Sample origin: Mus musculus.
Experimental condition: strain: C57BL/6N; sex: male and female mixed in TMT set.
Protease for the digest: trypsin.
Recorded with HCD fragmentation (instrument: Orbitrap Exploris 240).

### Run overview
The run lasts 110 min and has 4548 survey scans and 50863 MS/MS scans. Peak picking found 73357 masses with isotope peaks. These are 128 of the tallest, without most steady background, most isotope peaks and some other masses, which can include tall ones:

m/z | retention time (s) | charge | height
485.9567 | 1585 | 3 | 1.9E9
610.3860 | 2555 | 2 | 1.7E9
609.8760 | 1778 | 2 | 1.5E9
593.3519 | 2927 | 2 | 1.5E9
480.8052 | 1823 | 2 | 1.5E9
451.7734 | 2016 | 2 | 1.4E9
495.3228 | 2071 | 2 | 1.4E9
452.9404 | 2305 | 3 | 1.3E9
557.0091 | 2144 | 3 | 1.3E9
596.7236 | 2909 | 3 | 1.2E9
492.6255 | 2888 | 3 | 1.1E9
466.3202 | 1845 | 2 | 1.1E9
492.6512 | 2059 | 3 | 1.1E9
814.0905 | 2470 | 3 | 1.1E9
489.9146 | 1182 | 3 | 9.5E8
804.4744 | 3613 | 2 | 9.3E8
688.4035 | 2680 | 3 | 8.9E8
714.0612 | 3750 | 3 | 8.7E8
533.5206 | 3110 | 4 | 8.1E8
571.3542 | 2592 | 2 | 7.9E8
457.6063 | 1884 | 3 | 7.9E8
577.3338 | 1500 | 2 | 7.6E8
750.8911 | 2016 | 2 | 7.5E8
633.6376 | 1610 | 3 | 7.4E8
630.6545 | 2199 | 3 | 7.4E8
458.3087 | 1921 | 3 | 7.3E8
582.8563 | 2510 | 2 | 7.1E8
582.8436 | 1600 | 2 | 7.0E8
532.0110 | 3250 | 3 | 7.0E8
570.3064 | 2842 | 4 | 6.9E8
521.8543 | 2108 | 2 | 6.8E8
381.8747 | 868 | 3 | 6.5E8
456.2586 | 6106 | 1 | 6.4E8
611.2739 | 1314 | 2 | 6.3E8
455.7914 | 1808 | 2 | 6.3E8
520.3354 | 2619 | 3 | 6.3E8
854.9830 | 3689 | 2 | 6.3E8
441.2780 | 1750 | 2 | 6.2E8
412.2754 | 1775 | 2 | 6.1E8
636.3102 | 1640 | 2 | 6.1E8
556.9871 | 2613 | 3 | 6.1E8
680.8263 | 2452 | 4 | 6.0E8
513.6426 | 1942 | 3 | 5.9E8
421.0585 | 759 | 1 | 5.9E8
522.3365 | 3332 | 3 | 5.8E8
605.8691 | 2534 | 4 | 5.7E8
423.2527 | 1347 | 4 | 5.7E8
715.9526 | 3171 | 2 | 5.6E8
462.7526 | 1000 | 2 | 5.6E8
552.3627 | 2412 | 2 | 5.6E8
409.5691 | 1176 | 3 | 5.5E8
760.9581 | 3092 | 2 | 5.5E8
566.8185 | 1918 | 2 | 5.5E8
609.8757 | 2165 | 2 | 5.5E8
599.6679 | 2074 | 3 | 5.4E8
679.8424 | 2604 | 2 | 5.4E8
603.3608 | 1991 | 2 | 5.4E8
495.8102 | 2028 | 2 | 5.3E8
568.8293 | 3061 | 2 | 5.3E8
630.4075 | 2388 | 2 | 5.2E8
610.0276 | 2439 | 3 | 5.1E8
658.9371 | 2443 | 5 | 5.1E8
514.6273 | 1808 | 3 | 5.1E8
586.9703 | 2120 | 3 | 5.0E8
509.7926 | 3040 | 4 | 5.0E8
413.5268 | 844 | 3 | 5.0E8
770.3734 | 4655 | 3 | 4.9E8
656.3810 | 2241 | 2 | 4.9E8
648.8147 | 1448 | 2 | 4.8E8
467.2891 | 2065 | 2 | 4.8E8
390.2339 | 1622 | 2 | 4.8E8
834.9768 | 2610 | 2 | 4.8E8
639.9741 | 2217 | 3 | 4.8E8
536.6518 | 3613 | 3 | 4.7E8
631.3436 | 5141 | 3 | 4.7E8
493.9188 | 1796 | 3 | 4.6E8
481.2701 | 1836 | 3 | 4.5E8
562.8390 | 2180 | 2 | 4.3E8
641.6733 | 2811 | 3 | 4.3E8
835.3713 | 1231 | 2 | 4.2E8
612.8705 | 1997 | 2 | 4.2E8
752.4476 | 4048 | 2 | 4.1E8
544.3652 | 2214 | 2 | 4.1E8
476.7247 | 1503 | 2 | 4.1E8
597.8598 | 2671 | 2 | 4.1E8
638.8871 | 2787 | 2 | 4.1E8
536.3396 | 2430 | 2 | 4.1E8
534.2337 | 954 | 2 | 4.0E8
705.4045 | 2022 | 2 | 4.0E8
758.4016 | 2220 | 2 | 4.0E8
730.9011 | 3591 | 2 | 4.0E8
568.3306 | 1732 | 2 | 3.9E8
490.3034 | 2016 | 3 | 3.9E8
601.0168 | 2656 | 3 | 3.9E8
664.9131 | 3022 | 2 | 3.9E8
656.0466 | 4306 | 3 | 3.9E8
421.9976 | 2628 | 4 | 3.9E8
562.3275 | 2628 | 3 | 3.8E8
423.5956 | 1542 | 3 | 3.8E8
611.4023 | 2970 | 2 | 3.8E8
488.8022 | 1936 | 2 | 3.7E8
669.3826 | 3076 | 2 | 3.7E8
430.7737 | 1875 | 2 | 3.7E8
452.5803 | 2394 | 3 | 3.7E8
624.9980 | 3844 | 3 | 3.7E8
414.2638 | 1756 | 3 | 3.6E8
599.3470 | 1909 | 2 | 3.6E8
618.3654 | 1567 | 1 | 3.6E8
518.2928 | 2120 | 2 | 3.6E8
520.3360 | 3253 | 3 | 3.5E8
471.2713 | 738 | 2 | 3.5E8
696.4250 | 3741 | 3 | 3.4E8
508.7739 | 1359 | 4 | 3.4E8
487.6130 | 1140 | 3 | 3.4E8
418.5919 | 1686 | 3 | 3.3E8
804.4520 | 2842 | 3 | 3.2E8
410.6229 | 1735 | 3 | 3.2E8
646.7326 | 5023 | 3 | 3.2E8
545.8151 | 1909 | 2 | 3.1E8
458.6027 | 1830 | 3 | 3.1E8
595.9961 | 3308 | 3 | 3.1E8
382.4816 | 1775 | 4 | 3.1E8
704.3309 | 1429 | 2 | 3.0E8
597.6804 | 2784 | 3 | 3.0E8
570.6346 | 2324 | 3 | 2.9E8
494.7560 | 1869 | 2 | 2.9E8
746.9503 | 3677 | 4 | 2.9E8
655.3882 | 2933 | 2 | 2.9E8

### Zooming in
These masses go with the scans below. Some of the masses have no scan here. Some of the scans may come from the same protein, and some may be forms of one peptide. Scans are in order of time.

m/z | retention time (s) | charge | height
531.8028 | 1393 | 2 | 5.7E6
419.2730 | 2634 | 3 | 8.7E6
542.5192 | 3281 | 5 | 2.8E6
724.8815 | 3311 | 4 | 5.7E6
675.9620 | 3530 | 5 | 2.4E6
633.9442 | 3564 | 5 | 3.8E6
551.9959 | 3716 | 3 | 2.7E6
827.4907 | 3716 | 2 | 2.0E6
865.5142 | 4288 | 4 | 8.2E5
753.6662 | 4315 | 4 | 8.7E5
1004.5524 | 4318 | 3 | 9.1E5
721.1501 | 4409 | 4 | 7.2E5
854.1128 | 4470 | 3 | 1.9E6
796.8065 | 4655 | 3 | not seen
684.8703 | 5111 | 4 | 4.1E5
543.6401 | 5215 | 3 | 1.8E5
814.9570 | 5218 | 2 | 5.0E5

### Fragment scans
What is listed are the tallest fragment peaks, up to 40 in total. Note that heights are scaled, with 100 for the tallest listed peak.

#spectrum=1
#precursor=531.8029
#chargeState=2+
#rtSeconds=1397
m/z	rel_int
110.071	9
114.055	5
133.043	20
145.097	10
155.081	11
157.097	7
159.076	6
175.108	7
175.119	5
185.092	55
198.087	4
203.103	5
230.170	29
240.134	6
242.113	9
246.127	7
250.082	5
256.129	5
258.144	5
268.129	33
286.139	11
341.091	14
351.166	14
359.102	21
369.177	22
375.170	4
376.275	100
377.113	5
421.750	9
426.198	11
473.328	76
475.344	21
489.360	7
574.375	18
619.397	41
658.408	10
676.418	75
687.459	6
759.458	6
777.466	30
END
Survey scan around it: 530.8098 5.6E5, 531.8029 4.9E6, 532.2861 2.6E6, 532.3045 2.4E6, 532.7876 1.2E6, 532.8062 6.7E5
Match: (+42.01)-AATTGSGVK(+229.16), probability 99%
Annotated peaks:
114.06 b1
157.10 a2
159.08 internal TG
175.11 internal TT-CO
185.09 b2
203.10 internal TT
230.17 tag ion
258.14 a3
268.13 b3-H2O
286.14 b3
369.18 b4-H2O
376.28 y1
426.20 b5-H2O
475.34 y2
619.40 y4
658.41 y5-H2O
676.42 y5
759.46 y6-H2O
777.47 y6

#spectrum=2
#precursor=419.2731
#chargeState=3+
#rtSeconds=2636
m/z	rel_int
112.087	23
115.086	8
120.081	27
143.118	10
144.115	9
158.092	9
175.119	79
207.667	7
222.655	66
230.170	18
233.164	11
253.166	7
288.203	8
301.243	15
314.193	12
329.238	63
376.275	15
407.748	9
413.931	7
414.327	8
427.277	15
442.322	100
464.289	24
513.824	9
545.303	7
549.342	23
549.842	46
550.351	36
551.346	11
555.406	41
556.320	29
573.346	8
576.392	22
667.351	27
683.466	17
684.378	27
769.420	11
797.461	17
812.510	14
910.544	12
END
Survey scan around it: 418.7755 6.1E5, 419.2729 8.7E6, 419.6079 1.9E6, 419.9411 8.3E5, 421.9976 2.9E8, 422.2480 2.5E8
Match: (+229.16)-VILQELRR, probability 99%
Annotated peaks:
112.09 R-NH3 immonium
158.09 y1-NH3
175.12 y1
222.66 y3++
230.17 tag ion
301.24 a1
314.19 y2-NH3
329.24 b1
407.75 y6++
414.33 a2
427.28 y3-NH3
442.32 b2
464.29 y7++
555.41 b3
556.32 y4-NH3
573.35 y4
683.47 b4
684.38 y5-NH3
797.46 y6-NH3
812.51 b5
910.54 y7-NH3

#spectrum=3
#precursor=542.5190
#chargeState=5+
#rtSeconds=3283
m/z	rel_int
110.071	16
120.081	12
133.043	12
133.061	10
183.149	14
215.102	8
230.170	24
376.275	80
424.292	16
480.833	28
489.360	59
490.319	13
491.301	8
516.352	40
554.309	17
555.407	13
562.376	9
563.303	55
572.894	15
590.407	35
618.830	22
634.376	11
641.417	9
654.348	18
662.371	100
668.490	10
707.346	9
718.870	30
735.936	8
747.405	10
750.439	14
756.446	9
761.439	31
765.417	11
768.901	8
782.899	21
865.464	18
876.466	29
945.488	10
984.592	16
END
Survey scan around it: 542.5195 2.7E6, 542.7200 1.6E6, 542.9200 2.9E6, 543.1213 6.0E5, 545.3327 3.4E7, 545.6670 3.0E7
Match: (+229.16)-DLQHRLDEAEQLALK(+229.16)GGK(+229.16), probability 50%; (+229.16)-DLQHRLDEAEQIALK(+229.16)GGK(+229.16), probability 50%
Annotated peaks (best match):
110.07 H immonium
230.17 tag ion
376.28 y1
424.29 y4++
480.83 y5++
490.32 y3
516.35 y6++
554.31 b7++
572.89 y7++
618.83 b8++
654.35 b9++
718.87 b10++
782.90 b11++
984.59 y14-H2O++

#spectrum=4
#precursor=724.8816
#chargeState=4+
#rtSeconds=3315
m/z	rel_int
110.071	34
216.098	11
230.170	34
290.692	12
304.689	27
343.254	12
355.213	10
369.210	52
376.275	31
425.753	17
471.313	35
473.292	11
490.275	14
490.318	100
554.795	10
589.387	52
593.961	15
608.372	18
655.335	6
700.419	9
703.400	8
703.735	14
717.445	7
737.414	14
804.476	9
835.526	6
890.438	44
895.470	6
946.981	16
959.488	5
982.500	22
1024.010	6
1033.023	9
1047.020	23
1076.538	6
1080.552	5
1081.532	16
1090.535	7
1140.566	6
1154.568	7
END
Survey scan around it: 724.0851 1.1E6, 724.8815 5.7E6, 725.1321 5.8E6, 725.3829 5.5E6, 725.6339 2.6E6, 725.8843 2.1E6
Match: (+229.16)-IQHELEEAEERADIAESQVNK(+229.16), probability 50%; (+229.16)-LQHELEEAEERADIAESQVNK(+229.16), probability 50%
Annotated peaks (best match):
110.07 H immonium
216.10 internal SQ
230.17 tag ion
304.69 b3++
343.25 b1
369.21 b4++
376.28 y1
425.75 b5++
471.31 b2
473.29 y2-NH3
490.28 b6++
490.32 y2
554.80 b7++
589.39 y3
593.96 b13+++
608.37 b3
655.34 b15+++
700.42 y4-NH3
717.45 y4
737.41 b4
804.48 y5
890.44 b13++
946.98 b14++
959.49 y15++
982.50 b15++
1024.01 y16++
1047.02 b16++
1080.55 y17++
1081.53 b17-H2O++
1090.54 b17++
1154.57 b18++

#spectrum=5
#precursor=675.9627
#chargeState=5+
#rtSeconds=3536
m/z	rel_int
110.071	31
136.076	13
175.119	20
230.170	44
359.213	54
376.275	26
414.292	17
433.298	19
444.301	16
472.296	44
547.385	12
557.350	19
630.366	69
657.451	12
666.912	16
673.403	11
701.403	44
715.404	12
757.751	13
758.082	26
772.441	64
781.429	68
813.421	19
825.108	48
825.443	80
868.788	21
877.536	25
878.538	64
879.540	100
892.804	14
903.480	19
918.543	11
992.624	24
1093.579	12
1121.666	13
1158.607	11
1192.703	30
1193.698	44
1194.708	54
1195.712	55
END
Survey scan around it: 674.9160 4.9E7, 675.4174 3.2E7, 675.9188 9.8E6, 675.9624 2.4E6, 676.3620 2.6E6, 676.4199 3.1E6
Match: (+229.16)-AITDAAMMAEELK(+229.16)K(+229.16)EQDTSAHLER, probability 90%
Annotated peaks:
110.07 H immonium
175.12 y1
230.17 tag ion
414.29 b2
630.37 b4
673.40 a5
701.40 b5
757.75 y15+++
758.08 y15+++ iso1
772.44 b6
781.43 y16+++
813.42 y7
825.11 y17+++
825.44 y17+++ iso1
868.79 y18+++
903.48 b7

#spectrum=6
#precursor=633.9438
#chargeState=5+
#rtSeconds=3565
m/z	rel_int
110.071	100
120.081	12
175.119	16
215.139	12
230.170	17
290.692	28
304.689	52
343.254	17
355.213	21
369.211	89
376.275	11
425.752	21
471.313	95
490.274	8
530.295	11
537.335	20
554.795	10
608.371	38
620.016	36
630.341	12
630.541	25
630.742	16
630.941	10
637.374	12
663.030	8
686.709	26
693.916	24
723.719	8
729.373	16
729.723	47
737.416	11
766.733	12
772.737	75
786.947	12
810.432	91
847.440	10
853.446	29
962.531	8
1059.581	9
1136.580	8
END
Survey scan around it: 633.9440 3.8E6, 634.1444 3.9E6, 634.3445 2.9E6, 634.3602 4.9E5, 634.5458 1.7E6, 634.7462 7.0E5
Match: (+229.16)-IQHELEEAEERADIAESQVNK(+229.16)LR, probability 50%; (+229.16)-LQHELEEAEERADIAESQVNK(+229.16)LR, probability 50%
Annotated peaks (best match):
110.07 H immonium
175.12 y1
230.17 tag ion
304.69 b3++
343.25 b1
369.21 b4++
425.75 b5++
471.31 b2
490.27 b6++
537.34 y7++
554.80 b7++
608.37 b3
620.02 y14+++
630.34 prec-H2O^5
630.54 prec-NH3^5
630.74 prec-NH3^5 iso1
630.94 prec-NH3^5 iso2
637.37 y9++
663.03 y15+++
686.71 y16+++
693.92 y10++
729.72 y17+++
737.42 b4
772.74 y18+++
786.95 y12++
810.43 y19+++
853.45 y20+++

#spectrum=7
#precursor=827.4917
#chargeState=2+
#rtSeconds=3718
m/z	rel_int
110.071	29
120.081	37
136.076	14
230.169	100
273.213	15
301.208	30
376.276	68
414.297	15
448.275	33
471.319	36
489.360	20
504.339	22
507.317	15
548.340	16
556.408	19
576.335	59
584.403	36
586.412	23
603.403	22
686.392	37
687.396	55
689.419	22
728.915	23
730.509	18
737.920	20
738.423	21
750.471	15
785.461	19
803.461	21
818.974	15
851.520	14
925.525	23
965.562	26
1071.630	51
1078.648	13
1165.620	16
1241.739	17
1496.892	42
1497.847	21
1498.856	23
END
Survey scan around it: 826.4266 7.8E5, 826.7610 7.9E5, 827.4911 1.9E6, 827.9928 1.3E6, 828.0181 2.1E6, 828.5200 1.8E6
Match: (+229.16)-AFQINTFNLK(+229.16), probability 99%
Annotated peaks:
120.08 F immonium
230.17 tag ion
273.21 a1
301.21 b1
376.28 y1
448.28 b2
489.36 y2
548.34 a3
576.34 b3
603.40 y3
689.42 b4
750.47 y4
803.46 b5
818.97 prec-NH3++
851.52 y5
965.56 y6
1078.65 y7
1165.62 b8

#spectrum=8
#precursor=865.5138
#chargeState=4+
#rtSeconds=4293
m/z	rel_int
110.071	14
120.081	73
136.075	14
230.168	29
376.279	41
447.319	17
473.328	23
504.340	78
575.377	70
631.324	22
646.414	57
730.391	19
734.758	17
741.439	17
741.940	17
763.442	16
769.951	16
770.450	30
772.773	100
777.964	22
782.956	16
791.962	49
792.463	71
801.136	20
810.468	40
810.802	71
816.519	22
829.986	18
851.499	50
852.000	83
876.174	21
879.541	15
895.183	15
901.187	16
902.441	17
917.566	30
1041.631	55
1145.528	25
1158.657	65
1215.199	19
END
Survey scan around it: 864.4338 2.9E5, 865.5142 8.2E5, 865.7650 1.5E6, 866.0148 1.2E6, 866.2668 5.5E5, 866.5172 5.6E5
Match: (+229.16)-ILESDRK(+229.16)EPLFGISTGNIITGLAAGAK(+229.16), probability 90%
Annotated peaks:
120.08 F immonium
376.28 y1
447.32 y2
504.34 y3
575.38 y4
646.41 y5
734.76 b16+++
772.77 b17+++
810.47 b18+++
810.80 b18+++ iso1
816.52 y7
917.57 y8
1158.66 b17++
1215.20 b18++

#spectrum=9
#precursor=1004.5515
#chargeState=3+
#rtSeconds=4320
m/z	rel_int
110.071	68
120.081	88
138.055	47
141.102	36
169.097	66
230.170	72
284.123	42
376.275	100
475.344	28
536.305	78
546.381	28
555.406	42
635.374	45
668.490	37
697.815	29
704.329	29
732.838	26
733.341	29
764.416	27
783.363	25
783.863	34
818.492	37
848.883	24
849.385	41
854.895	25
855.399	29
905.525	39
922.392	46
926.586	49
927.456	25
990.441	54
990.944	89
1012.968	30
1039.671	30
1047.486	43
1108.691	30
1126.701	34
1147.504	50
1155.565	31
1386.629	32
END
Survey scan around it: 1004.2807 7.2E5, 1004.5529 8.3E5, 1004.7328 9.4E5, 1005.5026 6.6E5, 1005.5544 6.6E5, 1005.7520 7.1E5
Match: (+229.16)-VLILGSGGLSIGQAGEFDYSGSQAVK(+229.16), probability 90%
Annotated peaks:
120.08 F immonium
230.17 tag ion
376.28 y1
475.34 y2
546.38 y3
555.41 b3
668.49 b4
818.49 y6
905.53 y7
926.59 b8
1039.67 b9
1108.69 b10-H2O
1126.70 b10

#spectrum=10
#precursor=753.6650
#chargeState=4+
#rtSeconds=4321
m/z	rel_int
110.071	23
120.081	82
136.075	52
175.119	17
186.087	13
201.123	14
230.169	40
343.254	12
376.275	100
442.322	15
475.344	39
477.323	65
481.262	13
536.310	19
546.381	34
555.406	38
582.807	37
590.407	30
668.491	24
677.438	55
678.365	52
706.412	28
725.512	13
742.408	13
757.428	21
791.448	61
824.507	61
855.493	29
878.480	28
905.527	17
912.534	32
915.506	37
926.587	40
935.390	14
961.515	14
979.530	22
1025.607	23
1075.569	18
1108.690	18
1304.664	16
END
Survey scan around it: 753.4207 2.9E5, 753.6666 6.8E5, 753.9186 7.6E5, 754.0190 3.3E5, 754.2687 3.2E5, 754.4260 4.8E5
Same neutral mass as scan 9, in a different charge state and at about the same time. Recurring here: scan 9's b3, b4, b8, y1, y2, y3 and y7.
Match: (+229.16)-VLILGSGGLSIGQAGEFDYSGSQAVK(+229.16), probability 90%
Annotated peaks:
120.08 F immonium
136.08 Y immonium
230.17 tag ion
376.28 y1
442.32 b2
475.34 y2
546.38 y3
555.41 b3
668.49 b4
725.51 b5
905.53 y7
926.59 b8
1108.69 b10-H2O

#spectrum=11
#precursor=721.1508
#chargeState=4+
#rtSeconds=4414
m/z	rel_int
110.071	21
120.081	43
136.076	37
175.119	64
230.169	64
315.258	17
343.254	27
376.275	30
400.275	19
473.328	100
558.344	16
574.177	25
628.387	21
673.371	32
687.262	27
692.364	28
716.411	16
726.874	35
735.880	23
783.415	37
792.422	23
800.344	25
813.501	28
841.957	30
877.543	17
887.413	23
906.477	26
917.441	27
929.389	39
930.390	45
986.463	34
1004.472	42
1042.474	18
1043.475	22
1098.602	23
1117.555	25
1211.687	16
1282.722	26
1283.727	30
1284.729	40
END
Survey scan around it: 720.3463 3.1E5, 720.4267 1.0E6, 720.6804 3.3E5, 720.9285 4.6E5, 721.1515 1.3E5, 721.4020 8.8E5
Match: (+229.16)-IGDYVQQHGGVSLVEQLLQDPK(+229.16), probability 90%
Annotated peaks:
110.07 H immonium
136.08 Y immonium
230.17 tag ion
315.26 a1
343.25 b1
376.28 y1
400.28 b2
473.33 y2
692.36 b11++
716.41 y4
726.87 b12-H2O++
735.88 b12++
783.42 b13-H2O++
792.42 b13++
841.96 b14++
906.48 b15++

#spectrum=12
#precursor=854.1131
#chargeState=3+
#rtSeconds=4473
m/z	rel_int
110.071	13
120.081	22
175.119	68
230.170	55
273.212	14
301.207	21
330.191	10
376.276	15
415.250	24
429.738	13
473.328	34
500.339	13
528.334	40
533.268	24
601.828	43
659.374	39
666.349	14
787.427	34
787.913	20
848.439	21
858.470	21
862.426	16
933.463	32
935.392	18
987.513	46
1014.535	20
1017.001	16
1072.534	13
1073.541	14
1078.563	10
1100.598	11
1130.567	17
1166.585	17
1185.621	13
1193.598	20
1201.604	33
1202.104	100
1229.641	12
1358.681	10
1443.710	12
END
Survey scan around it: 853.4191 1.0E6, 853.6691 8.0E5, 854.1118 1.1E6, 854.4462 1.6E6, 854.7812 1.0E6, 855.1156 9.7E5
Match: (+229.16)-ANLMQAEIEELRASLEQTER, probability 99%
Annotated peaks:
175.12 y1
230.17 tag ion
273.21 a1
301.21 b1
415.25 b2
500.34 a3
528.33 b3
533.27 y4
601.83 y10++
659.37 b4
666.35 y11++
787.43 b5
848.44 prec-NH3+++
858.47 b6
862.43 y7
933.46 y8
987.51 b7
1014.54 b16++
1017.00 y17++
1072.53 y9-NH3
1073.54 y18++
1078.56 b17++
1100.60 b8
1130.57 y19++
1185.62 y10-NH3
1193.60 b19++
1229.64 b9
1358.68 b10
1443.71 y12-NH3

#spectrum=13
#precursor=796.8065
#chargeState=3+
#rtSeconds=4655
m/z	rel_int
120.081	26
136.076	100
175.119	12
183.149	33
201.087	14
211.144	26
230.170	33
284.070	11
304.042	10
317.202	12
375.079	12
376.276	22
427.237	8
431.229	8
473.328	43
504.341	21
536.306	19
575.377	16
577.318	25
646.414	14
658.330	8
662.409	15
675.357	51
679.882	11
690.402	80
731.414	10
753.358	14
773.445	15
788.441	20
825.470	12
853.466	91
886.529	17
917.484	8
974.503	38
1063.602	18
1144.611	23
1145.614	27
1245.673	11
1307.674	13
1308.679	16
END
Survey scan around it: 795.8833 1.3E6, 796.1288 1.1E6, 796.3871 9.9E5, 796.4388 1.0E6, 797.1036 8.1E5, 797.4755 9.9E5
Against scan 8, the neutral mass is about 1070.63 Da lighter. The peaks in common include scan 8's y1, y3, y4 and y5.
Match: (+229.16)-EPLFGISTGNIITGLAAGAK(+229.16), probability 90%
Annotated peaks:
120.08 F immonium
376.28 y1
504.34 y3
575.38 y4
646.41 y5
773.45 b5
886.53 b6
1245.67 b10

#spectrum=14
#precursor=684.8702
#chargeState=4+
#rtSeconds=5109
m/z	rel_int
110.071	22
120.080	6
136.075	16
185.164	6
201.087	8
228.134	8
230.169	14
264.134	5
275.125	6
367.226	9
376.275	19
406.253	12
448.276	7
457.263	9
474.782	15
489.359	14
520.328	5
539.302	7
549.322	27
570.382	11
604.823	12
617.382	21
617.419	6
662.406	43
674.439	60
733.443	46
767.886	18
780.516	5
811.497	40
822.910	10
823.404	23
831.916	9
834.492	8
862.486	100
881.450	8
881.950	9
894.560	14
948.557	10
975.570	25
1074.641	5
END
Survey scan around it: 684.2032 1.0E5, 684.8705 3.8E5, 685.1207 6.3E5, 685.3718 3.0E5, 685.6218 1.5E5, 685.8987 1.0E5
Match: (+229.16)-FATLAELVQYYMEHHGQLK(+229.16), probability 99%
Annotated peaks:
110.07 H immonium
120.08 F immonium
136.08 Y immonium
201.09 internal AE
228.13 internal VQ
230.17 tag ion
275.13 internal HH
376.28 y1
406.25 y5++
448.28 b2
474.78 y6++
489.36 y2
539.30 y7++
549.32 b3
604.82 y8++
617.42 y3
662.41 b4
674.44 y4
733.44 b5
767.89 y10++
811.50 y5
822.91 y11-H2O++
823.40 y11-NH3++
831.92 y11++
834.49 a6
862.49 b6
881.45 y12++
881.95 y12++ iso1
948.56 y6
975.57 b7
1074.64 b8

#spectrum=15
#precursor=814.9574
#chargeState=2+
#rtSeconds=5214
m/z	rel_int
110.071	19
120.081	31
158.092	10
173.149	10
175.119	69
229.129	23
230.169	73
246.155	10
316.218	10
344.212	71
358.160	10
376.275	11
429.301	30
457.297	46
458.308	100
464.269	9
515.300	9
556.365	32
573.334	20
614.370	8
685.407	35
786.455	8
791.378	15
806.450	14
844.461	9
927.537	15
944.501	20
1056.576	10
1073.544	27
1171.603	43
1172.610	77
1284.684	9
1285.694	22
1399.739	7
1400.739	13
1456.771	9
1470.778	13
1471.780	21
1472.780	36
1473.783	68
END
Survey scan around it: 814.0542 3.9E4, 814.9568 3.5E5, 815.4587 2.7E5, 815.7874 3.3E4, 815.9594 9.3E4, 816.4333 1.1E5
Match: (+229.16)-NIVEEIEDLVAR, probability 99%
Annotated peaks:
158.09 y1-NH3
175.12 y1
229.13 y2-NH3
230.17 tag ion
246.16 y2
316.22 a1
344.21 b1
358.16 internal VEE
429.30 a2
457.30 b2
458.31 y4
556.37 b3
573.33 y5
685.41 b4
927.54 b6
944.50 y8
1056.58 b7
1073.54 y9
1171.60 b8
1172.61 y10
1284.68 b9
1285.69 y11

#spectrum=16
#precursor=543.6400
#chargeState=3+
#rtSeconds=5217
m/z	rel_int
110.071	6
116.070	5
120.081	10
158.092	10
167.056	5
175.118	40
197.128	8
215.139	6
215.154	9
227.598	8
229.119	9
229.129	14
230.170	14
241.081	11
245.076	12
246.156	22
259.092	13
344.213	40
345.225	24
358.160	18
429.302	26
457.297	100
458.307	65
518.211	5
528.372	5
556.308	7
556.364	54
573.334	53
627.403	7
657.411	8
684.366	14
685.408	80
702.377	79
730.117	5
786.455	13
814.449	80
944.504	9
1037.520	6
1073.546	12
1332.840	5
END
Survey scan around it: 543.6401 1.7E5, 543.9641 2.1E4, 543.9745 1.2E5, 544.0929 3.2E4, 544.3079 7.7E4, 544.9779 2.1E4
Same neutral mass as scan 15, in a different charge state and at about the same time. Shared peaks include scan 15's b3, b4, y1, y2, y4, y5, y8 and y9.
Match: (+229.16)-NIVEEIEDLVAR, probability 99%
Annotated peaks:
158.09 y1-NH3
175.12 y1
229.12 internal VE
229.13 y2-NH3
230.17 tag ion
241.08 internal EE-H2O
245.08 internal ED
246.16 y2
259.09 internal EE
344.21 b1
345.23 y3
358.16 internal VEE
429.30 a2
457.30 b2
458.31 y4
528.37 a3
556.31 y5-NH3
556.36 b3
573.33 y5
657.41 a4
684.37 y6-H2O
685.41 b4
702.38 y6
786.46 a5
814.45 b5
944.50 y8
1073.55 y9

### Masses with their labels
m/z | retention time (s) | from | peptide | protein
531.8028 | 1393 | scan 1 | (+42.01)-AATTGSGVK(+229.16) | Ube2v1
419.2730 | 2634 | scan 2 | (+229.16)-VILQELRR | Ube2v1 (or a close relative)
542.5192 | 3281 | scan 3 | (+229.16)-DLQHRLDEAEQLALK(+229.16)GGK(+229.16) (I or L uncertain) | Myh4 (or a close relative)
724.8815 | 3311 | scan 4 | (+229.16)-IQHELEEAEERADIAESQVNK(+229.16) (I or L uncertain) | Myh4 (or a close relative)
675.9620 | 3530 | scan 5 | (+229.16)-AITDAAMMAEELK(+229.16)K(+229.16)EQDTSAHLER | Myh4 (or a close relative)
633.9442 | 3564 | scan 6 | (+229.16)-IQHELEEAEERADIAESQVNK(+229.16)LR (I or L uncertain) | Myh4 (or a close relative)
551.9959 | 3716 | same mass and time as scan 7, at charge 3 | (+229.16)-AFQINTFNLK(+229.16) | Lamp2
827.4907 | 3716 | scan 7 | (+229.16)-AFQINTFNLK(+229.16) | Lamp2
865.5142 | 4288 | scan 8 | (+229.16)-ILESDRK(+229.16)EPLFGISTGNIITGLAAGAK(+229.16) | Cps1
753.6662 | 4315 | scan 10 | (+229.16)-VLILGSGGLSIGQAGEFDYSGSQAVK(+229.16) | Cps1
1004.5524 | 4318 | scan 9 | (+229.16)-VLILGSGGLSIGQAGEFDYSGSQAVK(+229.16) | Cps1
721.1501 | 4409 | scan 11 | (+229.16)-IGDYVQQHGGVSLVEQLLQDPK(+229.16) | Hars1
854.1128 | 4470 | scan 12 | (+229.16)-ANLMQAEIEELRASLEQTER | Myh4
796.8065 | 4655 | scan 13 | (+229.16)-EPLFGISTGNIITGLAAGAK(+229.16) | Cps1
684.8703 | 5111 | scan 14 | (+229.16)-FATLAELVQYYMEHHGQLK(+229.16) | Ptpn11
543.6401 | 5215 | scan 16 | (+229.16)-NIVEEIEDLVAR | Rpn2
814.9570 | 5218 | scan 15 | (+229.16)-NIVEEIEDLVAR | Rpn2

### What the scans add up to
- Scans 1 and 2: 2 peptides of Ubiquitin-conjugating enzyme E2 variant 1 (Ube2v1, Q9CZY3). These scans cover residues 2-10 and 119-126 of its 147 residues. 1 of the peptides could also come from a close relative.
- Scans 3, 4, 5, 6 and 12: 5 peptides of Myosin-4 (Myh4, Q5SX39). These scans cover residues 1682-1701, 1762-1785, 1796-1813 and 1903-1925 of its 1939 residues. 4 of the peptides could also come from a close relative.
- Scans 8, 9, 10 and 13: 3 peptides of Carbamoyl-phosphate synthase [ammonia], mitochondrial (Cps1, Q8C196). These scans cover residues 281-307 and 425-450 of its 1500 residues.